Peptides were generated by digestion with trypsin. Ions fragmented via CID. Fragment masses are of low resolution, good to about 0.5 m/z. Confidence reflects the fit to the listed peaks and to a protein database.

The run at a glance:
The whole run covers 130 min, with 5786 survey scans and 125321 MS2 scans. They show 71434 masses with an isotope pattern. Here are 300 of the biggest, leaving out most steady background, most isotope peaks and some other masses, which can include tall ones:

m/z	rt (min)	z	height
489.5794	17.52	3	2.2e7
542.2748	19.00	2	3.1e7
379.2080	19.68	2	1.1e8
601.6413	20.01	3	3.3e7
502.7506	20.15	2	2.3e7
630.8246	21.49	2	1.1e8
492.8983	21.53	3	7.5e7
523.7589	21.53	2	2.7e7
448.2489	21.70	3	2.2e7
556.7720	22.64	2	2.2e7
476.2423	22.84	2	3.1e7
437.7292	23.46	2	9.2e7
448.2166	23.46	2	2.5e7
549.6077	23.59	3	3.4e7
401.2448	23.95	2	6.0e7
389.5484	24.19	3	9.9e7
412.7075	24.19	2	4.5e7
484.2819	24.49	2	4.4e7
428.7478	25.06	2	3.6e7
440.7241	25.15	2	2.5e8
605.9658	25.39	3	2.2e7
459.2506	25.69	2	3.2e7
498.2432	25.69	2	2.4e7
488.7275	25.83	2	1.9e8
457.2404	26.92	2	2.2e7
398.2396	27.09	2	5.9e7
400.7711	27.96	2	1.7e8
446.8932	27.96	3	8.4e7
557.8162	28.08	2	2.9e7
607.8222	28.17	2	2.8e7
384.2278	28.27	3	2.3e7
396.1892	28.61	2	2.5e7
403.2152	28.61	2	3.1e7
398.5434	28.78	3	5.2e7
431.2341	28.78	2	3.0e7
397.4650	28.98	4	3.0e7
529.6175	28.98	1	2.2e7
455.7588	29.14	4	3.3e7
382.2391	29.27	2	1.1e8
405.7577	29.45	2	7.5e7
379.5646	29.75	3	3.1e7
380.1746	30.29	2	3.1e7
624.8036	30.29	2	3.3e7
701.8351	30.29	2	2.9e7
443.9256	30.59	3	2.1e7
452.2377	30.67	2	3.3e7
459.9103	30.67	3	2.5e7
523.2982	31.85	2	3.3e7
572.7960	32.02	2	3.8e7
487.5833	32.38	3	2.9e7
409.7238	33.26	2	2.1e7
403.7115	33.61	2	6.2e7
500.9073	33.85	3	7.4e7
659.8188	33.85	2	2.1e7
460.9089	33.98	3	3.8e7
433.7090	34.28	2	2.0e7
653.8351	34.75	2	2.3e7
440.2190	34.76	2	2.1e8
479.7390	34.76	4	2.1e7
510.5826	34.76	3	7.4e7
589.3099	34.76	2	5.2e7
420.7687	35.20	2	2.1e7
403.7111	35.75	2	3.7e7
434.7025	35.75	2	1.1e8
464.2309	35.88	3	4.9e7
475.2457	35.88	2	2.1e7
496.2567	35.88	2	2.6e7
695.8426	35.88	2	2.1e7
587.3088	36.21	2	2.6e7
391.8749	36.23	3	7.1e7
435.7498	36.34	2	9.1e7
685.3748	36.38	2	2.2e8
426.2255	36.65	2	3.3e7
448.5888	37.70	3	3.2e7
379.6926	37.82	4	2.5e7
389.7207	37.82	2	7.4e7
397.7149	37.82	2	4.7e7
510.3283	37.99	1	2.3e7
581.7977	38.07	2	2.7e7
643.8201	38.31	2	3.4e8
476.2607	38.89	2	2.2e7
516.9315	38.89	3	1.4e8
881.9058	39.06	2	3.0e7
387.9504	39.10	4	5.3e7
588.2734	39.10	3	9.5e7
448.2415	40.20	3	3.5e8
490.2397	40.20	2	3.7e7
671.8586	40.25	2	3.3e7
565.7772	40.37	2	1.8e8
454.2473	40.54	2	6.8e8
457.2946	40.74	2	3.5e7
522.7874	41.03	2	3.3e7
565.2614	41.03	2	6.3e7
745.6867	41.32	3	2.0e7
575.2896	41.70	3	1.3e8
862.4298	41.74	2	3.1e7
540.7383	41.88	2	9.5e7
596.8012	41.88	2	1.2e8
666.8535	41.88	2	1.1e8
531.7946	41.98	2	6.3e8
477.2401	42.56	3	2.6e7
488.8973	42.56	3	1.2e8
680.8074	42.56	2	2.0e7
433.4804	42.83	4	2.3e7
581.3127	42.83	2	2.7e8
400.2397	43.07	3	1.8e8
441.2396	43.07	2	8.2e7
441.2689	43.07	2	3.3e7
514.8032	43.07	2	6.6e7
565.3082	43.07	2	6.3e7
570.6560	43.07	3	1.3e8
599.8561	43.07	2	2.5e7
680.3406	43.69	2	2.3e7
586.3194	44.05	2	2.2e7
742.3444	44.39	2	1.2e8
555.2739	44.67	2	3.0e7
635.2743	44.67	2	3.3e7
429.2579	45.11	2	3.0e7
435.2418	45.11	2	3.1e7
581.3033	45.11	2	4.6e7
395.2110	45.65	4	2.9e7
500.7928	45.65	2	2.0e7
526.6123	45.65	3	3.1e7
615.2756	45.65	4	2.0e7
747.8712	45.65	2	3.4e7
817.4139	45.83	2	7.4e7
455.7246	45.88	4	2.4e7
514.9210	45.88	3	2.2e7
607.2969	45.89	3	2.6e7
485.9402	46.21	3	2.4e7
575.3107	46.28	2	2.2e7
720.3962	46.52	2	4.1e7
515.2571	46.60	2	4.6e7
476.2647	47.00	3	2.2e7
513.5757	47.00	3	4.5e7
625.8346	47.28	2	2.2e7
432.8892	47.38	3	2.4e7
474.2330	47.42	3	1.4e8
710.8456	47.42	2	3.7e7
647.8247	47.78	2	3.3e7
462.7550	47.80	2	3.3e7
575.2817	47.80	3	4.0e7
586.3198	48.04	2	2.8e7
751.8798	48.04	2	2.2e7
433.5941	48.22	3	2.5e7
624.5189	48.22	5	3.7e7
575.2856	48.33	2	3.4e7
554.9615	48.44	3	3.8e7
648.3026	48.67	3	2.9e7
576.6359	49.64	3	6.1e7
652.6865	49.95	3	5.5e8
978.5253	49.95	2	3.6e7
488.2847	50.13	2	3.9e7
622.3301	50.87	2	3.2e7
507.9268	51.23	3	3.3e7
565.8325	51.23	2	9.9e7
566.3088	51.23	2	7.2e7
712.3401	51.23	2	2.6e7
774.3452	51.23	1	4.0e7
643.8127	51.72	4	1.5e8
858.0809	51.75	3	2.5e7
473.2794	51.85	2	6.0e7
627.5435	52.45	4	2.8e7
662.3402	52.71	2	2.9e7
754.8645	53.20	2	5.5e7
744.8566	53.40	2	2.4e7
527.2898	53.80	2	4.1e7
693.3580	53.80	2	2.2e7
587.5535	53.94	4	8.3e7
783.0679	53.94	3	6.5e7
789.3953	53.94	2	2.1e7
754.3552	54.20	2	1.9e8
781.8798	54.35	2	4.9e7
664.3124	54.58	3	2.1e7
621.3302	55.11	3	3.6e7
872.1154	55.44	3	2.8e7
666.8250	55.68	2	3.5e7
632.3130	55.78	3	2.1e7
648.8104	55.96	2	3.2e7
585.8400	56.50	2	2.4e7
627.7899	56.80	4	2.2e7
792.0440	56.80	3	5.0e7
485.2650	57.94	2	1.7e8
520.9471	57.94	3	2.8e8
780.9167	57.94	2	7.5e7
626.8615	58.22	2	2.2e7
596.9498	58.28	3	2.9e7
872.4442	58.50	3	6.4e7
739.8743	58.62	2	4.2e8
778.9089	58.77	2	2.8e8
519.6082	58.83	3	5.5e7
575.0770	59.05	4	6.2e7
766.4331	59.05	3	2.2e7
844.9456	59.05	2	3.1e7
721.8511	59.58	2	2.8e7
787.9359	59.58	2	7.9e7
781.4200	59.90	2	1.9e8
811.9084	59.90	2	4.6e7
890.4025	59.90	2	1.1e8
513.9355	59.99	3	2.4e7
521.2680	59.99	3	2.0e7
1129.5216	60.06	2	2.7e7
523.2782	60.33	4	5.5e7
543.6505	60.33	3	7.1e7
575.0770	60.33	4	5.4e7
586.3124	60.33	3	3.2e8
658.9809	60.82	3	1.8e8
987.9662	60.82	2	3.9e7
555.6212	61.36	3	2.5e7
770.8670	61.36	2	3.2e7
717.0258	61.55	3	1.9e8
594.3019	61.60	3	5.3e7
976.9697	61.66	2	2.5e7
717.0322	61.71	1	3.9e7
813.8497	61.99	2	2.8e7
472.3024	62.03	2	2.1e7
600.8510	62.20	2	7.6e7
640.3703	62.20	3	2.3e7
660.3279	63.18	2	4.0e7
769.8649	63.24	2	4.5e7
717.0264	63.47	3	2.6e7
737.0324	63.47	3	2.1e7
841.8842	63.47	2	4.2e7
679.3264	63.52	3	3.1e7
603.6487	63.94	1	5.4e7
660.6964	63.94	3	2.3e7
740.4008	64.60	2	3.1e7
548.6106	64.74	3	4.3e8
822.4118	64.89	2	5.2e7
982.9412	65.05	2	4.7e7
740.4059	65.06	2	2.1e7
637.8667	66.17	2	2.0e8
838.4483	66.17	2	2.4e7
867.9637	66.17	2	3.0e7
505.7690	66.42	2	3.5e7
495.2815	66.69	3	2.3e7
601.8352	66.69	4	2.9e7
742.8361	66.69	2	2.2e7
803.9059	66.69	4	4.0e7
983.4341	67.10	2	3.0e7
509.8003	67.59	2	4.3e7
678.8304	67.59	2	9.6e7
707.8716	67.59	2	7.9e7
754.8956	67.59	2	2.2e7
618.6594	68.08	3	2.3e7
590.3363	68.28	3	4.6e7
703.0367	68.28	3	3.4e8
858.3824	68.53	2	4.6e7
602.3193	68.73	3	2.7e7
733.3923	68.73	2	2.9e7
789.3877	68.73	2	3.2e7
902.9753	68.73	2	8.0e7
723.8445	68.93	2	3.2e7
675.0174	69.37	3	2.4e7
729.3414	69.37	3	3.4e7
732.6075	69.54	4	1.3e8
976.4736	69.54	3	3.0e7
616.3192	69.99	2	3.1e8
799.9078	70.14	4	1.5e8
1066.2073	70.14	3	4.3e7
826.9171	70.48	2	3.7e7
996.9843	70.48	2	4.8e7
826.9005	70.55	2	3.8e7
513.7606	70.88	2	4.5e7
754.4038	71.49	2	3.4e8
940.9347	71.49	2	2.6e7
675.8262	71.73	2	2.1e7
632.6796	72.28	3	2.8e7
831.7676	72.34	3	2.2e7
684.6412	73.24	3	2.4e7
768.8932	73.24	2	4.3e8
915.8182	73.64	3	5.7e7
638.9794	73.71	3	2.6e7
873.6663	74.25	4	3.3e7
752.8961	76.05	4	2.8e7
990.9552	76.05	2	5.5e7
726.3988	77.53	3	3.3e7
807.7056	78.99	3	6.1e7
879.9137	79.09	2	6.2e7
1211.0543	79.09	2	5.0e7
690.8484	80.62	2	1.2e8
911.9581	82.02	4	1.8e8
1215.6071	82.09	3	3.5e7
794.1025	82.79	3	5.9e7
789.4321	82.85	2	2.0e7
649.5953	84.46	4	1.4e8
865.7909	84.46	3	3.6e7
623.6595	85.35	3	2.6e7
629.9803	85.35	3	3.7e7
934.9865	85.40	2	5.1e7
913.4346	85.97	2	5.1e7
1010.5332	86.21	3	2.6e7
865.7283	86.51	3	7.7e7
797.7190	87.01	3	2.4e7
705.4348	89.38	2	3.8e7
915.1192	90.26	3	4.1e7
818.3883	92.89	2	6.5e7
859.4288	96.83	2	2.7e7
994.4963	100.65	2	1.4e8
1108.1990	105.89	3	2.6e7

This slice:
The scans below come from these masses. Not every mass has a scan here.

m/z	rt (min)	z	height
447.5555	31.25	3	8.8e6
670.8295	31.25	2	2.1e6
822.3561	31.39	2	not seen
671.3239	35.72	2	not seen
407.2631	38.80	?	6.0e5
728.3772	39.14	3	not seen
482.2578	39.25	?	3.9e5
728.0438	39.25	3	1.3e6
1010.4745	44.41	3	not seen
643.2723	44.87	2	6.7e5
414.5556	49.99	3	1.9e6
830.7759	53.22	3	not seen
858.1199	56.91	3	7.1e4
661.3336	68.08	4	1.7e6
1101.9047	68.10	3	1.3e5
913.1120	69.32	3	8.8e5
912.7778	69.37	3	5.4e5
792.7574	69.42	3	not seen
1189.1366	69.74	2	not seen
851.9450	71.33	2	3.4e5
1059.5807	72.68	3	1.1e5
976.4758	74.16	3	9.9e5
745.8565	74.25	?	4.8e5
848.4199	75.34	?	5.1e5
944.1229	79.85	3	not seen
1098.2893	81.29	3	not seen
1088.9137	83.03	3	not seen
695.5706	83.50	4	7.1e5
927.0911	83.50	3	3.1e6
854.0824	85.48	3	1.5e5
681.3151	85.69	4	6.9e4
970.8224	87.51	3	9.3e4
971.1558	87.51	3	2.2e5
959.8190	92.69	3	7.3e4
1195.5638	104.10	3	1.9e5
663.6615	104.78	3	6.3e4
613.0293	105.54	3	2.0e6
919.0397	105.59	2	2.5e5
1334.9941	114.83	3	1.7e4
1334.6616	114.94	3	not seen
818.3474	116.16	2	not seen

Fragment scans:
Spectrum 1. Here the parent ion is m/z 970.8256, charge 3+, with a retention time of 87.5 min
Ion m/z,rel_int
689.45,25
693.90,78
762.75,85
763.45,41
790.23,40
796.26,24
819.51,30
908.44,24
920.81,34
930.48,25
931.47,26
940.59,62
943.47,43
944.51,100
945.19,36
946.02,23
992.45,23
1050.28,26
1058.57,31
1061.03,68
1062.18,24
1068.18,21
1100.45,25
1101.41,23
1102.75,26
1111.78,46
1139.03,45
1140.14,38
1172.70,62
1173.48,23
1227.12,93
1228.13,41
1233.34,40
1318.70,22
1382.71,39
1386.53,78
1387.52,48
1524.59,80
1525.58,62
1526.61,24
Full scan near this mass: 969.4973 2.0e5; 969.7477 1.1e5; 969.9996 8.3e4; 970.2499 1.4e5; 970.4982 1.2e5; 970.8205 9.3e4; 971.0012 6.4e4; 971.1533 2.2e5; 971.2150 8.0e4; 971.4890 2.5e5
Peak identities: 790.23 = y7, 1050.28 = y9 +FL, 1524.59 = y13, 762.75 = y13^2+, 819.51 = y14^2+ +I, 1386.53 = b14, 693.90 = b14^2+, 1061.03 = b20^2+, 1111.78 = b21^2+ +T, 1233.34 = b23^2+ +NE, 1382.71 = b26^2+ +GLE, 1387.52 = b14 13C, 1525.58 = y13 13C
Leading candidate: DGIEPGHIPGSVNIPFTEFLTNEGLEK, probability 0.90

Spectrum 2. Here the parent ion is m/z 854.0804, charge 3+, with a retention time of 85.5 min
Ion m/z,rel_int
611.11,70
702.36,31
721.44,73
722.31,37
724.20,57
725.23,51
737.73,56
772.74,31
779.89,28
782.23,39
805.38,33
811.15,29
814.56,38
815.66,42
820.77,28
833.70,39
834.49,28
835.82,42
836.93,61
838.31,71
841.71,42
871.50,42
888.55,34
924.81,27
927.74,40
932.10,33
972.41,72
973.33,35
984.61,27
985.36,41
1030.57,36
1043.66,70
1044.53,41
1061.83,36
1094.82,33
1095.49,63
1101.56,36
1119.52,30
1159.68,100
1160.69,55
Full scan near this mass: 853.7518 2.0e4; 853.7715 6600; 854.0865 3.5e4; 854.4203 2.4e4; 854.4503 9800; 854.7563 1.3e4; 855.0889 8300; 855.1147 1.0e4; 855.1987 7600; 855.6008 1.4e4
Peak identities: 611.11 = y5, 724.20 = y6 +I, 871.50 = y7 +F, 972.41 = y8 +T, 1043.66 = y9 +A, 815.66 = y13^2+, 927.74 = y15^2+ +HS, 985.36 = y16^2+ +D, 1094.82 = y18^2+ +GY, 1159.68 = y19^2+ +E, 702.36 = b11^2+, 973.33 = y8 13C, 1044.53 = y9 13C
Leading candidate: LQEGYDHSYYFIATFIADHIR via the M+1 peak, probability 0.90

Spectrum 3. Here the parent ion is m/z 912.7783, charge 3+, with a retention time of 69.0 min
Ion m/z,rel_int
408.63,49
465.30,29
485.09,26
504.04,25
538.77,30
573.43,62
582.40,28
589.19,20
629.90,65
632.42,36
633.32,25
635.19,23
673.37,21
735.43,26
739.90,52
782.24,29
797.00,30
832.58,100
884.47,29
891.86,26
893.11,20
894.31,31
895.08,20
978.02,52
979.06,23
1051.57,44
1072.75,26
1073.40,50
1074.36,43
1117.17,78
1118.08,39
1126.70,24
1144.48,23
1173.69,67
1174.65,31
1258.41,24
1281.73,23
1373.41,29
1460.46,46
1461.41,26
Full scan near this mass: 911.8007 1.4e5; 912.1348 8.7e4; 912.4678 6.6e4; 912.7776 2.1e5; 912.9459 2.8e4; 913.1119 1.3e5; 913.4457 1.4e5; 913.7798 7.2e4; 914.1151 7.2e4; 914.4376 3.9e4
Peak identities: 504.04 = y4, 635.19 = y5 +M, 782.24 = y6 +F, 1073.40 = y8 +YQ, 1144.48 = y9 +A, 1258.41 = y10 +N, 1373.41 = y11 +D, 1460.46 = y12 +S, 1126.70 = y19^2+, 485.09 = b4, 408.63 = b7^2+ +PPH, 465.30 = b8^2+ +I, 538.77 = b9^2+ +F, 739.90 = b13^2+, 797.00 = b14^2+ +N, 832.58 = b15^2+ +A, 978.02 = b17^2+ +YQ, 1051.57 = b18^2+ +F, 1117.17 = b19^2+ +M, 1173.69 = b20^2+ +L, 673.37 = b12-H2O^2+, 582.40 = b10^2+ or b5, 629.90 = y10^2+ or b11-H2O^2+, 1281.73 = b22^2+ or y22-H2O^2+, 1074.36 = y8 13C, 1461.41 = y12 13C
Leading candidate: RQEAPPHIFSISDNAYQFMLTDR, probability 0.99

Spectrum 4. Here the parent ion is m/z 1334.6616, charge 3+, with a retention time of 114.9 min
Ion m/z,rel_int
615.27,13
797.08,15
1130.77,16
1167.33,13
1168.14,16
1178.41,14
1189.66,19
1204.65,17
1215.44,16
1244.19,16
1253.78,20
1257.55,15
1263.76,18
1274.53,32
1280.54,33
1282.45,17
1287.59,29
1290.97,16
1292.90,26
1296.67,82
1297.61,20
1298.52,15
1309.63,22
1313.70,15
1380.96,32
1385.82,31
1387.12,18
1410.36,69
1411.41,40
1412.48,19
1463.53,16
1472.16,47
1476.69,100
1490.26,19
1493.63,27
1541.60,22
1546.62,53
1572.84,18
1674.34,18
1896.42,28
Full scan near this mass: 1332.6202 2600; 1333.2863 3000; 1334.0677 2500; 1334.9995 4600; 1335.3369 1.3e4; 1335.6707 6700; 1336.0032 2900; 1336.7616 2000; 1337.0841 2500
Peak identities: 1410.36 = y11, 1263.76 = b12, 1463.53 = b14 +LS, 1296.67 = b24^2+, 1546.62 = b28^2+, 1167.33 = b22-H2O^2+, 1287.59 = b24-H2O^2+, 1674.34 = b30-H2O^2+, 797.08 = b15^2+ or y6, 1313.70 = y10 or y22^2+, 1411.41 = y11 13C
Leading candidate: YLGVSSPFLAEVLSEPWSLSTSQIPQFQIC(+57.02)MFDPK, probability 0.60

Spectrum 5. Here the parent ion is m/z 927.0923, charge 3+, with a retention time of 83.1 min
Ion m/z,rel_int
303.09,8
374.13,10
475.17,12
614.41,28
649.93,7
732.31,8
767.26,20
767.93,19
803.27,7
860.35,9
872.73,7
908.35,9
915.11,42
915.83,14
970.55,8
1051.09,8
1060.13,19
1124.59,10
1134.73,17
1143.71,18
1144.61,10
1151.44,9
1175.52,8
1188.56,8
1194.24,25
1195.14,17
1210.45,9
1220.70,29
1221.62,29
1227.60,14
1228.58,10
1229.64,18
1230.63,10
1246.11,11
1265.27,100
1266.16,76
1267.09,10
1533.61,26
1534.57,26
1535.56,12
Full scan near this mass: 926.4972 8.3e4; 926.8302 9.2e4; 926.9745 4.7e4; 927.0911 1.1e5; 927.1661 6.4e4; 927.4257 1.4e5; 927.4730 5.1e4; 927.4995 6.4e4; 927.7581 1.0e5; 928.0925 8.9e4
Peak identities: 732.31 = y7, 1188.56 = y12, 1060.13 = b19^2+, 1124.59 = b20^2+ +E, 1210.45 = b22^2+ +TA, 1246.11 = b23^2+ +A, 908.35 = b8-H2O, 860.35 = y8 or b15^2+, 1051.09 = y19^2+ or b19-H2O^2+
Leading candidate: AIMTYVSC(+57.02)FYHAFAGAEQAETAANR, probability 0.90

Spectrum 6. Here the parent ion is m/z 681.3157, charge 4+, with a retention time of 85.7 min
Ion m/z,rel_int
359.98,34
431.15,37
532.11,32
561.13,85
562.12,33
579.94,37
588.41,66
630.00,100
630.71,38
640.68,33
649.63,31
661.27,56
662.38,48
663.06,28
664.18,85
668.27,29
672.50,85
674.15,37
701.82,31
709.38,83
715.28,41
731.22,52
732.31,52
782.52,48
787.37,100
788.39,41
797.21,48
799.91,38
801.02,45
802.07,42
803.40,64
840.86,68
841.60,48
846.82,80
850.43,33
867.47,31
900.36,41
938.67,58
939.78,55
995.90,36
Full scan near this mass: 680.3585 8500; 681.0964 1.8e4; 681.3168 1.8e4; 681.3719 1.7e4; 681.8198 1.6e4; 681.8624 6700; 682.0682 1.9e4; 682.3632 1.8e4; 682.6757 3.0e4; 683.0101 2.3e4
Peak identities: 359.98 = y3 +ANR, 431.15 = y4 +A, 532.11 = y5 +T, 661.27 = y6 +E, 732.31 = y7 +A, 668.27 = y13^2+, 867.47 = b16^2+, 995.90 = b18^2+ +EQ, 803.40 = b14^2+ or y22^3+
Leading candidate: AIMTYVSCFYHAFAGAEQAETAANR, probability 0.90

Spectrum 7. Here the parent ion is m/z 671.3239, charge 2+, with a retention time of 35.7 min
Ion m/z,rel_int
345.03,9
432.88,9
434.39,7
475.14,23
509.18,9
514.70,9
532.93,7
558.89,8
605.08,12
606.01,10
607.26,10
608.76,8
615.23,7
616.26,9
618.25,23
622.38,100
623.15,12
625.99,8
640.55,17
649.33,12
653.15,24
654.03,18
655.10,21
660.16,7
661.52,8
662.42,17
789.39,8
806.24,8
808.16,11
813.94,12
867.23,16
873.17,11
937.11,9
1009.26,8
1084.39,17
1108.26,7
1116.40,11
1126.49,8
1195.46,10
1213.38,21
Peak identities: 475.14 = y4, 808.16 = y7 +MSN(+0.98), 1084.39 = y9 +FE, 1213.38 = y10 +E, 607.26 = y10^2+, 867.23 = b7, 1108.26 = b9 +LQ, 1195.46 = b10 +S, 345.03 = y3-NH3, 660.16 = y6-NH3, 662.42 = prec-H2O^2+
Leading candidate: KEFEMSN(+0.98)LQSK, probability 0.95

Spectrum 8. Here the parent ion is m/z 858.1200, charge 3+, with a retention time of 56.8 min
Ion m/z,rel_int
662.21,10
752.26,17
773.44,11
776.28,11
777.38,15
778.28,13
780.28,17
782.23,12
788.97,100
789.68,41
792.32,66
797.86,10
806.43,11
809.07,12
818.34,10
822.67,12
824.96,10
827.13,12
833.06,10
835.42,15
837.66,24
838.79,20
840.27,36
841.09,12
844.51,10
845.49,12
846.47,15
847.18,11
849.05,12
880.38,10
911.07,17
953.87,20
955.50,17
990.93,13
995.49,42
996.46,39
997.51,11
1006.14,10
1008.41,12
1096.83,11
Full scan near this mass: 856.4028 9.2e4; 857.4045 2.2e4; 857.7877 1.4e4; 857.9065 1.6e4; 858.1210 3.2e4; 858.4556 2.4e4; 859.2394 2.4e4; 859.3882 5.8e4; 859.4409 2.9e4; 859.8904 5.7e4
Peak identities: 752.26 = y7, 880.38 = y8 +Q, 1008.41 = y9 +Q, 788.97 = y15^2+, 995.49 = b9, 846.47 = b16^2+
Leading candidate: LRSPVISIEPPSSTVQQGQDASFK via the M+1 peak, probability 0.60

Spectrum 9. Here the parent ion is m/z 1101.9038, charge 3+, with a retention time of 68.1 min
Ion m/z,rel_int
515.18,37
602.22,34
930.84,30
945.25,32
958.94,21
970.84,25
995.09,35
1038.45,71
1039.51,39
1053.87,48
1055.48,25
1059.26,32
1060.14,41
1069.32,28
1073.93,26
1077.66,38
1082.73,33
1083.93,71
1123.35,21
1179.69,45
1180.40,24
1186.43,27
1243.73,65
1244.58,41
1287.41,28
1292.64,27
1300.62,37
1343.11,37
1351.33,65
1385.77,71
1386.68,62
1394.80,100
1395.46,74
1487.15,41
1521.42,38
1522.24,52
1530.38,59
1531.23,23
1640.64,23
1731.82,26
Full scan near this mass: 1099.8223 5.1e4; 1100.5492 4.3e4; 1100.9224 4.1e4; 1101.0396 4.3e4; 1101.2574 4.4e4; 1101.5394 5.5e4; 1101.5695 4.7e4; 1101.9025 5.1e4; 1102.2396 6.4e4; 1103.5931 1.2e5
Peak identities: 515.18 = y5, 602.22 = y6 +S, 945.25 = y9 +QNT, 1731.82 = b15, 930.84 = b16^2+ +E, 995.09 = b17^2+ +Q, 1059.26 = b18^2+ +Q, 1123.35 = b19^2+ +Q, 1179.69 = b20^2+ +L, 1243.73 = b21^2+ +Q, 1300.62 = b22^2+ +N, 1351.33 = b23^2+ +T, 1394.80 = b24^2+ +S, 1487.15 = b26^2+ +PS, 1530.38 = b27^2+ +S, 1385.77 = b24-H2O^2+, 1521.42 = b27-H2O^2+, 1186.43 = y11 or y21-H2O^2+
Leading candidate: LDSTQLQQLHNQVLLEQQQLQNTSPSSPK via the M+1 peak, probability 0.90

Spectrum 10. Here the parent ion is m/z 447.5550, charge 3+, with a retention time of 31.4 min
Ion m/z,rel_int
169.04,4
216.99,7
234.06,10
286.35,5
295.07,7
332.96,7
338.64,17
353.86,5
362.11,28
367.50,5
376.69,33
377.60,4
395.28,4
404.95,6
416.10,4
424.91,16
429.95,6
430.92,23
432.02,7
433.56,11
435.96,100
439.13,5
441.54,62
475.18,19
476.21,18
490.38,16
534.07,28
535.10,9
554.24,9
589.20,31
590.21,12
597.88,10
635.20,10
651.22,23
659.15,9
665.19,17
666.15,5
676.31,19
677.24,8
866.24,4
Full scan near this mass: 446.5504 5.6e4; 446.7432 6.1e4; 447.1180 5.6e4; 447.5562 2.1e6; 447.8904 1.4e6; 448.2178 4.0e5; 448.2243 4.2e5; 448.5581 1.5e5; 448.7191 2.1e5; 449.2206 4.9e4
Peak identities: 234.06 = y2 +SK, 362.11 = y3 +Q, 475.18 = y4 +L, 589.20 = y5 +N, 295.07 = y5^2+, 676.31 = y6 +S, 338.64 = y6^2+, 534.07 = b4, 665.19 = b5 +M, 332.96 = b5^2+, 376.69 = b6^2+ +S, 866.24 = b7 +N, 433.56 = b7^2+, 490.38 = b8^2+ +L, 554.24 = b9^2+ +Q, 216.99 = y2-NH3, 395.28 = y7-H2O^2+, 597.88 = b10^2+ or y10-H2O^2+, 441.54 = prec-H2O^3+, 535.10 = b4 13C, 590.21 = y5 13C, 666.15 = b5 13C, 677.24 = y6 13C
Leading candidate: KEFEMSNLQSK, probability 0.99

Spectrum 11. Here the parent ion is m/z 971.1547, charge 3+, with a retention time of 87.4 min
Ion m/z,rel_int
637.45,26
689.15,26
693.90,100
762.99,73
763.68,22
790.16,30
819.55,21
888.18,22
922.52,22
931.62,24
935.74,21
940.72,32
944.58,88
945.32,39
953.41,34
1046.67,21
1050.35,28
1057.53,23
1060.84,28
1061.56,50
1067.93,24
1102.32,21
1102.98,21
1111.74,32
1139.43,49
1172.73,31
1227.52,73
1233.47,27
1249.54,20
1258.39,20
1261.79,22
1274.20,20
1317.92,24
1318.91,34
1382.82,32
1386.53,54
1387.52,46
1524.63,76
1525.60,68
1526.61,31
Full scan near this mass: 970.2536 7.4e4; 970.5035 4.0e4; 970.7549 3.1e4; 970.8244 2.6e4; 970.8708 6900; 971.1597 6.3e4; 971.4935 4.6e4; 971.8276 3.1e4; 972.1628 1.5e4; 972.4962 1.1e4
Peak identities: 689.15 = y6, 790.16 = y7 +T, 1050.35 = y9 +FL, 1524.63 = y13, 762.99 = y13^2+, 819.55 = y14^2+ +I, 1046.67 = y19^2+, 637.45 = b13^2+, 1386.53 = b14 +I, 693.90 = b14^2+, 1060.84 = b20^2+, 1111.74 = b21^2+ +T, 1233.47 = b23^2+ +NE, 1261.79 = b24^2+ +G, 1317.92 = b25^2+ +L, 1382.82 = b26^2+ +E, 1387.52 = b14 13C, 1525.60 = y13 13C
Leading candidate: DGIEPGHIPGSVNIPFTEFLTNEGLEK via the M+1 peak, probability 0.80 or DGIEPGHIPGSVN(+0.98)IPFTEFLTNEGLEK, probability 0.10

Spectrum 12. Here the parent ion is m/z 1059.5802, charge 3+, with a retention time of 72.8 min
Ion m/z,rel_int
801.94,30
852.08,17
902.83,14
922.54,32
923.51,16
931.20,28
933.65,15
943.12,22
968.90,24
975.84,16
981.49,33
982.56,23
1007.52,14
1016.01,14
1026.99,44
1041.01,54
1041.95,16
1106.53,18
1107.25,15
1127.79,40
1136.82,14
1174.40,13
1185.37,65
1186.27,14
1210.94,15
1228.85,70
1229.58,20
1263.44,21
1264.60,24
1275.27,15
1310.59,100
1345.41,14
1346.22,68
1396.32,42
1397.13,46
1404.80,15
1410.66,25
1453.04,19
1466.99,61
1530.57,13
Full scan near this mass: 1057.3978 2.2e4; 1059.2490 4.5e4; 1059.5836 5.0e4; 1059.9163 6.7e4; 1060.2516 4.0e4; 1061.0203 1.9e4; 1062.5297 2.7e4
Peak identities: 922.54 = y8, 1136.82 = y21^2+, 1185.37 = y22^2+ +P, 1228.85 = y23^2+ +S, 1310.59 = y24^2+ +Y, 1396.32 = y26^2+ +TA, 1453.04 = y27^2+ +I, 1127.79 = b22^2+, 1410.66 = b27^2+, 1466.99 = b28^2+ +I, 1346.22 = y25^2+ or b26^2+, 923.51 = y8 13C
Leading candidate: GITITAYSPLGSPDRPSAKPEDPLLLEIPK via the M+1 peak, probability 0.40

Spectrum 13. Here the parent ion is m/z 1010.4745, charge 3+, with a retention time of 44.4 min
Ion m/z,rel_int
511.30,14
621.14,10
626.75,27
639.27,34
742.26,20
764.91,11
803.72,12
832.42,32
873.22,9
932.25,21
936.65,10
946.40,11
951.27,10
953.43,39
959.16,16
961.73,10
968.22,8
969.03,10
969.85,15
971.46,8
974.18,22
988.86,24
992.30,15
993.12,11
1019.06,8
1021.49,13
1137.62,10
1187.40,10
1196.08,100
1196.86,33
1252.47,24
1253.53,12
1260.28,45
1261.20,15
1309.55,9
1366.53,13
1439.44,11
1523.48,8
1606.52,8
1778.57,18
Peak identities: 953.43 = y10, 1252.47 = y13 +P(+15.99)GE, 626.75 = y13^2+, 1606.52 = y17, 803.72 = y17^2+, 832.42 = y18^2+ +G, 969.85 = y20^2+ +FQ, 1196.08 = y25^2+, 1260.28 = y27^2+ +GA, 1309.55 = y28^2+ +V, 511.30 = b6, 639.27 = b8 +GA, 1366.53 = b15, 946.40 = b21^2+, 621.14 = b8-H2O, 1253.53 = y13 13C
Leading candidate: GP(+15.99)P(+15.99)GAVGAP(+15.99)GPQGFQGPAGEP(+15.99)GEP(+15.99)GQTGPAGPR, probability 0.30

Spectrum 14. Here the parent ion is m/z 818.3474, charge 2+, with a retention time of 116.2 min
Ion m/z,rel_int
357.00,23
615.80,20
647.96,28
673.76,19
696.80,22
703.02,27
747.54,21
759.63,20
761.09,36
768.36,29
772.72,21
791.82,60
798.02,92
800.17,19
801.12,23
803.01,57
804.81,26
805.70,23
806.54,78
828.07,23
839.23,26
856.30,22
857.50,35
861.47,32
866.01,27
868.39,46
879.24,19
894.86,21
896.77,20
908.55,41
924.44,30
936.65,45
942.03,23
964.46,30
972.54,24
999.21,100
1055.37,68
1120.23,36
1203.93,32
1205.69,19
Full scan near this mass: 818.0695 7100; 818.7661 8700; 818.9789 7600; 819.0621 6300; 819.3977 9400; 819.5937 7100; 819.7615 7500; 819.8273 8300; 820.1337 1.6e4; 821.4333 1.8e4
Peak identities: no ion series assigned
Leading candidate: unidentified

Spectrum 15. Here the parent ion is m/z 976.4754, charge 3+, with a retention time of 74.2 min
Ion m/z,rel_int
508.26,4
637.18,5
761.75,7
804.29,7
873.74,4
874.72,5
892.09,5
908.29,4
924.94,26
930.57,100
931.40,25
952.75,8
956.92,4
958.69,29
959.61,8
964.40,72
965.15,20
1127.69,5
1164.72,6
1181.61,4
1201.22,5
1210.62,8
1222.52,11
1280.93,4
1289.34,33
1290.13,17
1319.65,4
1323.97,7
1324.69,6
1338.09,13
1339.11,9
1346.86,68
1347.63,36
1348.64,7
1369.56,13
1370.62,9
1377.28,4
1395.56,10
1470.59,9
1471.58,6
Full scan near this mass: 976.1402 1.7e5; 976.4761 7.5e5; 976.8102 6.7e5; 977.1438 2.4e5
Peak identities: 637.18 = y4, 1222.52 = y9, 1369.56 = y10 +F, 1470.59 = y11 +T, 804.29 = y12^2+ +H, 1289.34 = y21^2+, 1346.86 = y22^2+ +N(+0.98), 1395.56 = y23^2+ +P, 930.57 = y23^3+, 1319.65 = b12, 1338.09 = y22-NH3^2+ or y22-H2O^2+, 1370.62 = y10 13C, 1471.58 = y11 13C
Leading candidate: HPN(+0.98)GTQETILLNHTFNETQIEWFR via the M+1 peak, probability 0.50 or HPNGTQETILLN(+0.98)HTFNETQIEWFR via the M+1 peak, probability 0.30

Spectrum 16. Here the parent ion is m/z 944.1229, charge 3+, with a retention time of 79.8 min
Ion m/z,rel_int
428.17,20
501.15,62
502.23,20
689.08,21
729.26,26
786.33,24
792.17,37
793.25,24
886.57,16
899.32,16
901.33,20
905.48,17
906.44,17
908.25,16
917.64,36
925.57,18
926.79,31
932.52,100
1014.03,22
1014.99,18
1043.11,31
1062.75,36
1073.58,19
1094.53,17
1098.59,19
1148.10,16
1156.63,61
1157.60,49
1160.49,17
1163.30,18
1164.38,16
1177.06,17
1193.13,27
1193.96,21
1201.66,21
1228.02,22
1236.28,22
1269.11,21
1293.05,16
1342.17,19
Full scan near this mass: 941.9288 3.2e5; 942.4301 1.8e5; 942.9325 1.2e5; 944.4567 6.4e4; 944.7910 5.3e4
Peak identities: no ion series assigned
Leading candidate: no peptide assigned

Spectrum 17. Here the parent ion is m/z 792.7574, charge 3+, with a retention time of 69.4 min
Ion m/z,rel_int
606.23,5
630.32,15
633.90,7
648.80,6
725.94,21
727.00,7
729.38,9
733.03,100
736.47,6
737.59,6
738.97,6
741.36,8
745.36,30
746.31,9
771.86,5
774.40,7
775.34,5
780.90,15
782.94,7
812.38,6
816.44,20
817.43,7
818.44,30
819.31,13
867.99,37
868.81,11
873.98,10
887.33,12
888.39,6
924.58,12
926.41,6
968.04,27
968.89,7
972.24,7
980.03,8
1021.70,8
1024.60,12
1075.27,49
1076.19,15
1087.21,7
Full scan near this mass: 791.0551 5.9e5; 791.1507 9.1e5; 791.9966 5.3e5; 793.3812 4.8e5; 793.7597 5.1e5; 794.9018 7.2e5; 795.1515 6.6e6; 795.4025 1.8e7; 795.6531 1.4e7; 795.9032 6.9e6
Peak identities: 630.32 = y6, 745.36 = y7 +D, 887.33 = y9 +AA, 633.90 = y12^2+ +HLE, 725.94 = y14^2+ +PS, 782.94 = y15^2+ +N, 818.44 = y16^2+ +A, 867.99 = y17^2+ +V, 924.58 = y18^2+ +L, 968.04 = y19^2+ +S, 1024.60 = y20^2+ +L, 1075.27 = y21^2+ +T, 741.36 = b7, 812.38 = b8 +A, 926.41 = b9 +N, 780.90 = b15^2+, 873.98 = b17^2+ +AD, 1021.70 = b20^2+ +PVV, 1087.21 = b21^2+ +M, 816.44 = y8 or b16^2+, 746.31 = y7 13C, 888.39 = y9 13C
Leading candidate: NITLSLVANPSHLEAADPVVMGK, probability 0.99

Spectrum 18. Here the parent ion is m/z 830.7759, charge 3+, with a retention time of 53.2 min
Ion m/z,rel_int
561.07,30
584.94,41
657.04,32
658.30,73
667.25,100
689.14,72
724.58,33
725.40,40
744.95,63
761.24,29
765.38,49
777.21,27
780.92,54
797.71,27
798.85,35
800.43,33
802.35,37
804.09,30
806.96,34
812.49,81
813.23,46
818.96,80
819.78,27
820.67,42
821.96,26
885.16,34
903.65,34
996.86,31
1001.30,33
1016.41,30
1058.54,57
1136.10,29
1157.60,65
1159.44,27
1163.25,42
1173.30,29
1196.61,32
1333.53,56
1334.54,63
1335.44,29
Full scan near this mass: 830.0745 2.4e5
Peak identities: 903.65 = y8, 1333.53 = y12, 667.25 = y12^2+, 561.07 = b5, 689.14 = b6 +K, 1157.60 = b10
Leading candidate: RYAGLKPEELPTCESLKDTIAR, probability 0.25

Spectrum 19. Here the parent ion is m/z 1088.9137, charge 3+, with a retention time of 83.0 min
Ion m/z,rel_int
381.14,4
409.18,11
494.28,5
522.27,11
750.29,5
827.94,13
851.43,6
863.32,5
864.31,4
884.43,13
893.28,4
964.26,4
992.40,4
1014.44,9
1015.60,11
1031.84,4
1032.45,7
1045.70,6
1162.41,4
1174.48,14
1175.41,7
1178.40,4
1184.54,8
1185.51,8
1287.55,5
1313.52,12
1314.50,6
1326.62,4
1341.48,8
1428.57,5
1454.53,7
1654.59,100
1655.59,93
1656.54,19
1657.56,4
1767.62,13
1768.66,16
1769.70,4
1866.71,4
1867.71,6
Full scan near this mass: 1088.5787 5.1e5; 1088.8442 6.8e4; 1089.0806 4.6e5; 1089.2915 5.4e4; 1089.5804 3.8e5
Peak identities: 1174.48 = y11, 1287.55 = y12 +L, 1045.70 = b19^2+, 1175.41 = y11 13C
Leading candidate: SVFKPFIFEVGVSQSPQVLSPTFGAQDPVR via the M+1 peak, probability 0.25

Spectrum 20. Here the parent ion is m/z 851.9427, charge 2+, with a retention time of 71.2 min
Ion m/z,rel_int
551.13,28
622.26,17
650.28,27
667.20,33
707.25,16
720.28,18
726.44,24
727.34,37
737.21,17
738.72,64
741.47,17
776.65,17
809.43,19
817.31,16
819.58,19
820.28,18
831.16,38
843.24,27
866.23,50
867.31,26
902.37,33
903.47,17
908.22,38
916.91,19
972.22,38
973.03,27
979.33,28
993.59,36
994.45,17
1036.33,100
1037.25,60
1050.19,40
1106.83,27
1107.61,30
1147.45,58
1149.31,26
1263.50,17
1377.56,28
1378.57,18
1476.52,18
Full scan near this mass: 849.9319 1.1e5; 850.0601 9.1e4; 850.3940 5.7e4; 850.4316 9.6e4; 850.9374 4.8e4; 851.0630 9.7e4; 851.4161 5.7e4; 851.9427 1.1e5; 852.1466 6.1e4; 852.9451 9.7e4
Peak identities: 551.13 = y4, 622.26 = y5 +A, 866.23 = y7 +DE, 979.33 = y8 +I, 1036.33 = y9 +G, 1149.31 = y10 +L, 1263.50 = y11 +N, 1377.56 = y12 +N, 1476.52 = y13 +V, 738.72 = y13^2+, 667.20 = b6, 650.28 = b6-NH3, 707.25 = b7-NH3, 820.28 = b8-NH3, 809.43 = a8, 867.31 = y7 13C, 1037.25 = y9 13C, 1378.57 = y12 13C
Leading candidate: IIVNNLGIDEASWMK, probability 0.99

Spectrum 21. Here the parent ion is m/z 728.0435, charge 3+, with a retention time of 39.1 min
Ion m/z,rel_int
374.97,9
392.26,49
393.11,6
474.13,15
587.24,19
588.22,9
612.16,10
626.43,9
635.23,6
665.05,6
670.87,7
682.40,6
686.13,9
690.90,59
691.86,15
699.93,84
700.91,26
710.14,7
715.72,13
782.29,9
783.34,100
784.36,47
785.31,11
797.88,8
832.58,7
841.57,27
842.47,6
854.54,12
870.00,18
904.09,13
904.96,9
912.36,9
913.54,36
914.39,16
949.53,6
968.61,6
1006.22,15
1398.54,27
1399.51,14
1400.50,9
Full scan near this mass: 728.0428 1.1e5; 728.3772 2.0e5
Peak identities: 374.97 = y3 +EAR, 474.13 = y4 +V, 587.24 = y5 +L, 783.34 = y7 +PV, 392.26 = y7^2+, 912.36 = y8 +E, 841.57 = y16^2+, 870.00 = y17^2+ +G, 913.54 = y18^2+ +S, 1006.22 = y20^2+ +NA, 670.87 = y20^3+, 782.29 = b9, 635.23 = b14^2+, 1398.54 = b15 +E, 699.93 = b15^2+, 797.88 = b17^2+ +PV, 854.54 = b18^2+ +L, 904.09 = b19^2+ +V, 968.61 = b20^2+ +E, 626.43 = b14-H2O^2+, 690.90 = b15-H2O^2+, 588.22 = y5 13C, 784.36 = y7 13C
Leading candidate: AVNASGPGKPSDTSEPVLVEAR via the M+1 peak, probability 0.90

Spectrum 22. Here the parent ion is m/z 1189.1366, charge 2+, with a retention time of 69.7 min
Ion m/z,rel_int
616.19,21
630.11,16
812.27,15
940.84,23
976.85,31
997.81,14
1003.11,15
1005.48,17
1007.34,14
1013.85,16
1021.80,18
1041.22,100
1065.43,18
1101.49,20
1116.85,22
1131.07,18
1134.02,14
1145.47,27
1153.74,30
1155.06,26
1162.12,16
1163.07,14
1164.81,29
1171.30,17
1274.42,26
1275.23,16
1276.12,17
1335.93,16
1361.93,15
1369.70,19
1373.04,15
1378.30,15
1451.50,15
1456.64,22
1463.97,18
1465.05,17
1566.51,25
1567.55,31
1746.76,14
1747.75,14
Peak identities: no ion series assigned
Leading candidate: unidentified

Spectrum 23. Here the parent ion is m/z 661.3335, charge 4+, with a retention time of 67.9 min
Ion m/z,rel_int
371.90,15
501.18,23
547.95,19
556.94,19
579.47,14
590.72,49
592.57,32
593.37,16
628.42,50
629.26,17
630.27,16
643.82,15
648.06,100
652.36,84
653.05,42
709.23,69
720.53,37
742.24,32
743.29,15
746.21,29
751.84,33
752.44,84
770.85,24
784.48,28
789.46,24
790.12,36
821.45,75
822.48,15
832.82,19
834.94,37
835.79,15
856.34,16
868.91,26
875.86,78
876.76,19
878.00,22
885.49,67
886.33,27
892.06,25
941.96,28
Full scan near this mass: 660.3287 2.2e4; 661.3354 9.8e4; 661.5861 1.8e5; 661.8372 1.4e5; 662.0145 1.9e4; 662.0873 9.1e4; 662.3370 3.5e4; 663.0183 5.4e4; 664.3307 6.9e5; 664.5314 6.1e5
Peak identities: 720.53 = y11^2+, 770.85 = y12^2+ +T, 821.45 = y13^2+ +T, 878.00 = y14^2+ +L, 709.23 = b17^3+, 501.18 = y4-NH3 or b8^2+
Leading candidate: KQFLEELLTTQC(+57.02)DRFSQEEIK, probability 0.90

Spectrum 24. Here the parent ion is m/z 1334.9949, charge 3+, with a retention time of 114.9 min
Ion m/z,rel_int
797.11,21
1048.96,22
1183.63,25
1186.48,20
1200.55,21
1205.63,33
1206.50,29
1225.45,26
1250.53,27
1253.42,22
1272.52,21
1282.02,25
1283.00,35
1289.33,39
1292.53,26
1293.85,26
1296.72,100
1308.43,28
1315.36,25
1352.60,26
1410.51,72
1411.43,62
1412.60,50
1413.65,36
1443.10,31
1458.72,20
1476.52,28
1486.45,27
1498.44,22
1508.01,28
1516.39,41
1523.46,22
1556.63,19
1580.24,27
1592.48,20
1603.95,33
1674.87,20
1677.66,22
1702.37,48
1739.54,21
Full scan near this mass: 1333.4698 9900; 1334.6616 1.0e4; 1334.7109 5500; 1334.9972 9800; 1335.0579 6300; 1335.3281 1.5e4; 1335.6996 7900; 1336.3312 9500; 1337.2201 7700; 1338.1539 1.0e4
Peak identities: 1410.51 = y11, 1205.63 = y20^2+, 1296.72 = b24^2+, 797.11 = y6 or b15^2+, 1411.43 = y11 13C
Leading candidate: YLGVSSPFLAEVLSEPWSLSTSQIPQFQIC(+57.02)MFDPK via the M+1 peak, probability 0.55

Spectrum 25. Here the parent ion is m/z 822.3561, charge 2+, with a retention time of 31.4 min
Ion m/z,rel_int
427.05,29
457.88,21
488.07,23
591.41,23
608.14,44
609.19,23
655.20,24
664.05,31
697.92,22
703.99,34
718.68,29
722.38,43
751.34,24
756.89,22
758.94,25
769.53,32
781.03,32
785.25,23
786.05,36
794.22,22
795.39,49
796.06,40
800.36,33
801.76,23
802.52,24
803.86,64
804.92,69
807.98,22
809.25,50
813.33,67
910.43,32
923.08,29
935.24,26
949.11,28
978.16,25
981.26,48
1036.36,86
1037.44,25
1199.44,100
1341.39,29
Peak identities: 935.24 = y9, 1036.36 = y10 +T, 1199.44 = y11 +Y, 608.14 = b6, 1341.39 = b13, 591.41 = y11-H2O^2+, 655.20 = y12-H2O^2+, 427.05 = b5-H2O, 794.22 = b8-H2O, 813.33 = prec-H2O^2+, 609.19 = b6 13C, 1037.44 = y10 13C
Leading candidate: GDSGQYTCQATNDVGK, probability 0.80

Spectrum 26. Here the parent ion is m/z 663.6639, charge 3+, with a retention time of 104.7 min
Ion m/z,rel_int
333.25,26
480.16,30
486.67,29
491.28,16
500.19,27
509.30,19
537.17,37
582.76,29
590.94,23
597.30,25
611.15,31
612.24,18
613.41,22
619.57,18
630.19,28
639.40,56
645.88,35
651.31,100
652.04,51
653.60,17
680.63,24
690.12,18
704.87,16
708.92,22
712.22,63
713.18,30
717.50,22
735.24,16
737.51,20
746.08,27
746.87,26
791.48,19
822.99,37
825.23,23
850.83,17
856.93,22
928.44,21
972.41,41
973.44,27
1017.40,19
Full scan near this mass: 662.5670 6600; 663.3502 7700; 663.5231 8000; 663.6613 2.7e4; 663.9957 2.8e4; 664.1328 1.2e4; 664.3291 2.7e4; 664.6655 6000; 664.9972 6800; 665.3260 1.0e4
Peak identities: 480.16 = y4, 611.15 = y5 +M, 712.22 = y6 +T, 825.23 = y7 +L, 972.41 = y8 +F, 486.67 = y8^2+, 822.99 = y14^2+, 1017.40 = b10, 509.30 = b10^2+, 582.76 = b11^2+ +F, 639.40 = b12^2+ +L, 708.92 = y12-H2O^2+, 537.17 = b6-H2O, 500.19 = b10-H2O^2+, 630.19 = b12-H2O^2+, 713.18 = y6 13C, 973.44 = y8 13C
Leading candidate: EASGPIN(+0.98)FTVFLTMFGEK, probability 0.75

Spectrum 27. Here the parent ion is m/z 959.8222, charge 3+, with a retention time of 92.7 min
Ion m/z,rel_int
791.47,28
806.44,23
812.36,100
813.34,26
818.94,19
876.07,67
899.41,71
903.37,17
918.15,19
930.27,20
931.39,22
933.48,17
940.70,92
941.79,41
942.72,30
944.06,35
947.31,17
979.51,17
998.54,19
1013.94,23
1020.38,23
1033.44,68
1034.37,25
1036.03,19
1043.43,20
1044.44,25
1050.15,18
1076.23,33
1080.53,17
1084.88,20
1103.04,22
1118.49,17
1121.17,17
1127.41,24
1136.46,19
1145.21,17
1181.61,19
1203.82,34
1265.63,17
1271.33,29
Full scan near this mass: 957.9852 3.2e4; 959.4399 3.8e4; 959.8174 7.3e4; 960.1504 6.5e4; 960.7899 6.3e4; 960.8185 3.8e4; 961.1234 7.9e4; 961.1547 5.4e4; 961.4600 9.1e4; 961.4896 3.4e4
Peak identities: 812.36 = y8, 899.41 = y9 +S, 998.54 = y10 +V, 1127.41 = y11 +E, 876.07 = b16^2+, 940.70 = b17^2+ +E, 1033.44 = b19^2+ +VS, 813.34 = y8 13C
Leading candidate: EPLFETVTSLDSFGNLEVSPPVTVN(+0.98)GK, probability 0.50

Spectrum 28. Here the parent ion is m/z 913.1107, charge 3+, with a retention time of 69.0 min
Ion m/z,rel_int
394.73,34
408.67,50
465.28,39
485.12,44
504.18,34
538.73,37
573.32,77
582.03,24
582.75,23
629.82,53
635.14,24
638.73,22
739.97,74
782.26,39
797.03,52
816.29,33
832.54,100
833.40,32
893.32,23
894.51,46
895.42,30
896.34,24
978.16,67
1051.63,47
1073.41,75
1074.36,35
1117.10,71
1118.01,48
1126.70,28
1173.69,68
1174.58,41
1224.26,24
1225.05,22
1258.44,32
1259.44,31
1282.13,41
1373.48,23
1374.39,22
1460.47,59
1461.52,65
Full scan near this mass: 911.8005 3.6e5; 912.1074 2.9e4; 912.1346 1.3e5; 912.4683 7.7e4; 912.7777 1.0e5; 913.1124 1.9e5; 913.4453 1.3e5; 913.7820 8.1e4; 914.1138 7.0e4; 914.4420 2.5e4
Peak identities: 504.18 = y4, 635.14 = y5 +M, 782.26 = y6 +F, 1073.41 = y8 +YQ, 1258.44 = y10 +NA, 1373.48 = y11 +D, 1460.47 = y12 +S, 1126.70 = y19^2+, 485.12 = b4, 816.29 = b7 +PPH, 408.67 = b7^2+, 465.28 = b8^2+ +I, 538.73 = b9^2+ +F, 582.75 = b10^2+ +S, 638.73 = b11^2+ +I, 739.97 = b13^2+ +SD, 797.03 = b14^2+ +N, 832.54 = b15^2+ +A, 978.16 = b17^2+ +YQ, 1051.63 = b18^2+ +F, 1117.10 = b19^2+ +M, 1173.69 = b20^2+ +L, 1224.26 = b21^2+ +T, 893.32 = y7-NH3, 629.82 = y10^2+ or b11-H2O^2+, 1074.36 = y8 13C, 1259.44 = y10 13C, 1374.39 = y11 13C, 1461.52 = y12 13C
Leading candidate: RQEAPPHIFSISDNAYQFMLTDR via the M+1 peak, probability 0.90

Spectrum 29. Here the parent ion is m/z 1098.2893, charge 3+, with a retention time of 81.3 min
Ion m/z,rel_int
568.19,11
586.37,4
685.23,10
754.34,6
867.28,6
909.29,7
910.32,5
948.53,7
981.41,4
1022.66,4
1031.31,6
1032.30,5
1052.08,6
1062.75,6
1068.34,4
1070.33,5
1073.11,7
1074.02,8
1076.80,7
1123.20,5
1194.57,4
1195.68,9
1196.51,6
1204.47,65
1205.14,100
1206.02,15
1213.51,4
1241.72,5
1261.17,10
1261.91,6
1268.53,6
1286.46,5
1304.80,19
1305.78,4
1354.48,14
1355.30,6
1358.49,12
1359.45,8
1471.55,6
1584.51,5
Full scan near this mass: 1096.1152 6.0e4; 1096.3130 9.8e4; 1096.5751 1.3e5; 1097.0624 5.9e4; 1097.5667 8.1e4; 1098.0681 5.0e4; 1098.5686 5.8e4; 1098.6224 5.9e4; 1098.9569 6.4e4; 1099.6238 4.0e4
Peak identities: 1205.14 = y25^2+, 1261.17 = y26^2+ +I, 1304.80 = y27^2+ +S, 1354.48 = y28^2+ +V, 586.37 = b5, 685.23 = b6 +V, 1195.68 = y25-H2O^2+, 568.19 = b5-H2O, 754.34 = b7-H2O
Leading candidate: (+42.01)-MLISVVSIPPAAGGPRPEPSPGPPPPLLPKPGK, probability 0.60

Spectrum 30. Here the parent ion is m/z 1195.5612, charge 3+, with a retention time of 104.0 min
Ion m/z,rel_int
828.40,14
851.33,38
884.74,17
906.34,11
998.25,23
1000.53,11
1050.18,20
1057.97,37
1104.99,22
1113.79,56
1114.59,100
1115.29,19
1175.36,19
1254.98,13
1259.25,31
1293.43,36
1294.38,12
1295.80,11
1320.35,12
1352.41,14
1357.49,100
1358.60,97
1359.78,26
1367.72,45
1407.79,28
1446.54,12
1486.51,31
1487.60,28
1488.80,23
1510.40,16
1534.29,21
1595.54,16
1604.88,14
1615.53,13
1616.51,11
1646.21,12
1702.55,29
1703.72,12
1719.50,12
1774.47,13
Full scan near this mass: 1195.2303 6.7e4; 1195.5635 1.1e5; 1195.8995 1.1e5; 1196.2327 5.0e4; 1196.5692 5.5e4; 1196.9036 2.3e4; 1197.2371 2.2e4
Peak identities: no ion series assigned
Leading candidate: not identified

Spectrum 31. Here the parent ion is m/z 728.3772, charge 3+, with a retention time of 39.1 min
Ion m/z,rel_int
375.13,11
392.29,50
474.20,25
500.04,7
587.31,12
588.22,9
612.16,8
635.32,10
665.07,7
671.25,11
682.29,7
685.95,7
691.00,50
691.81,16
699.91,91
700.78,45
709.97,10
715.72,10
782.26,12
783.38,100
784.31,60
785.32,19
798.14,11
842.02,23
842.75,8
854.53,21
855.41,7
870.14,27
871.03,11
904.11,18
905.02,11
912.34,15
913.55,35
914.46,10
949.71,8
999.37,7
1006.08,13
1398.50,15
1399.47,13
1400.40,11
Peak identities: 913.55 = y7, 635.32 = y11^2+, 1398.50 = y12 +Q(+0.98), 699.91 = y12^2+, 949.71 = y17^2+, 1399.47 = y12 13C
Leading candidate: ERVLSLSQ(+0.98)ALATEASQWHR, probability 0.50

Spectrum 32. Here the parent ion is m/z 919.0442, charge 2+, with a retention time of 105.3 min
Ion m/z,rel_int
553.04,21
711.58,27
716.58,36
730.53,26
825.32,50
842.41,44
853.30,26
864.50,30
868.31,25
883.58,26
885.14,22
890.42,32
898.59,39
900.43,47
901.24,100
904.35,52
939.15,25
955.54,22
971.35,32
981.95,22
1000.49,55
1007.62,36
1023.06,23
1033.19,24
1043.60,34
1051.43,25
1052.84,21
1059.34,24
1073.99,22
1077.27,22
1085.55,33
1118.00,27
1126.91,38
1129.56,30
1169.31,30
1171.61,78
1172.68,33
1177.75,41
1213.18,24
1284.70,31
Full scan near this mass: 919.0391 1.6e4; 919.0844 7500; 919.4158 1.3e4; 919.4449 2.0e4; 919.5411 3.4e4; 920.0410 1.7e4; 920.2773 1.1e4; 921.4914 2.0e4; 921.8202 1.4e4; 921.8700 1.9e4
Peak identities: 842.41 = y7, 955.54 = y8 +I, 1171.61 = y10 +SE, 1284.70 = y11 +I, 716.58 = y12^2+ +F, 553.04 = b4, 1172.68 = y10 13C
Leading candidate: YLEFISEIIIEVLKK, probability 0.90

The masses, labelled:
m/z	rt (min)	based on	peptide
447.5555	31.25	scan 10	KEFEMSNLQSK
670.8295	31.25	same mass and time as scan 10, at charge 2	KEFEMSNLQSK
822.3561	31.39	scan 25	GDSGQYTCQATNDVGK (uncertain)
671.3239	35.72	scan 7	KEFEMSN(+0.98)LQSK
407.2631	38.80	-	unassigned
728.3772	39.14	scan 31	ERVLSLSQ(+0.98)ALATEASQWHR (uncertain)
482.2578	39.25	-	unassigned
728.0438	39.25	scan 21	AVNASGPGKPSDTSEPVLVEAR via the M+1 peak
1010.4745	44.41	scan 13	GP(+15.99)P(+15.99)GAVGAP(+15.99)GPQGFQGPAGEP(+15.99)GEP(+15.99)GQTGPAGPR (only a guess)
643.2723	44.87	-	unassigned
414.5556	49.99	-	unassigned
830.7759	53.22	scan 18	RYAGLKPEELPTCESLKDTIAR (only a guess)
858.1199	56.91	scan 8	LRSPVISIEPPSSTVQQGQDASFK via the M+1 peak (uncertain)
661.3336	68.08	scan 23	KQFLEELLTTQC(+57.02)DRFSQEEIK
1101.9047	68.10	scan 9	LDSTQLQQLHNQVLLEQQQLQNTSPSSPK via the M+1 peak
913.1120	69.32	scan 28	RQEAPPHIFSISDNAYQFMLTDR via the M+1 peak
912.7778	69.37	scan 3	RQEAPPHIFSISDNAYQFMLTDR
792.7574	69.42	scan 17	NITLSLVANPSHLEAADPVVMGK
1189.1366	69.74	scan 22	unassigned
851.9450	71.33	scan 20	IIVNNLGIDEASWMK
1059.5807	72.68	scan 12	GITITAYSPLGSPDRPSAKPEDPLLLEIPK via the M+1 peak (only a guess)
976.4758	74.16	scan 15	HPN(+0.98)GTQETILLNHTFNETQIEWFR via the M+1 peak (only a guess)
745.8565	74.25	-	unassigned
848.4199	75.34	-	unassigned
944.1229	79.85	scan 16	unassigned
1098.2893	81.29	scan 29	(+42.01)-MLISVVSIPPAAGGPRPEPSPGPPPPLLPKPGK (uncertain)
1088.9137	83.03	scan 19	SVFKPFIFEVGVSQSPQVLSPTFGAQDPVR via the M+1 peak (only a guess)
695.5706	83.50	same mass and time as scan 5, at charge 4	AIMTYVSC(+57.02)FYHAFAGAEQAETAANR
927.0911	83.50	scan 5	AIMTYVSC(+57.02)FYHAFAGAEQAETAANR
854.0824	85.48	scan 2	LQEGYDHSYYFIATFIADHIR via the M+1 peak
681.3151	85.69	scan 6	AIMTYVSCFYHAFAGAEQAETAANR
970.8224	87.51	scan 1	DGIEPGHIPGSVNIPFTEFLTNEGLEK
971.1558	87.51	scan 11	DGIEPGHIPGSVNIPFTEFLTNEGLEK via the M+1 peak (uncertain)
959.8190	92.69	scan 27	EPLFETVTSLDSFGNLEVSPPVTVN(+0.98)GK (uncertain)
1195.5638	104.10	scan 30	unassigned
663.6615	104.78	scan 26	EASGPIN(+0.98)FTVFLTMFGEK (uncertain)
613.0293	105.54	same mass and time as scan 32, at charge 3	YLEFISEIIIEVLKK
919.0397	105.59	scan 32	YLEFISEIIIEVLKK
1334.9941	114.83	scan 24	YLGVSSPFLAEVLSEPWSLSTSQIPQFQIC(+57.02)MFDPK via the M+1 peak (uncertain)
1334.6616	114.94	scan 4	YLGVSSPFLAEVLSEPWSLSTSQIPQFQIC(+57.02)MFDPK (uncertain)
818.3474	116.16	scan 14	unassigned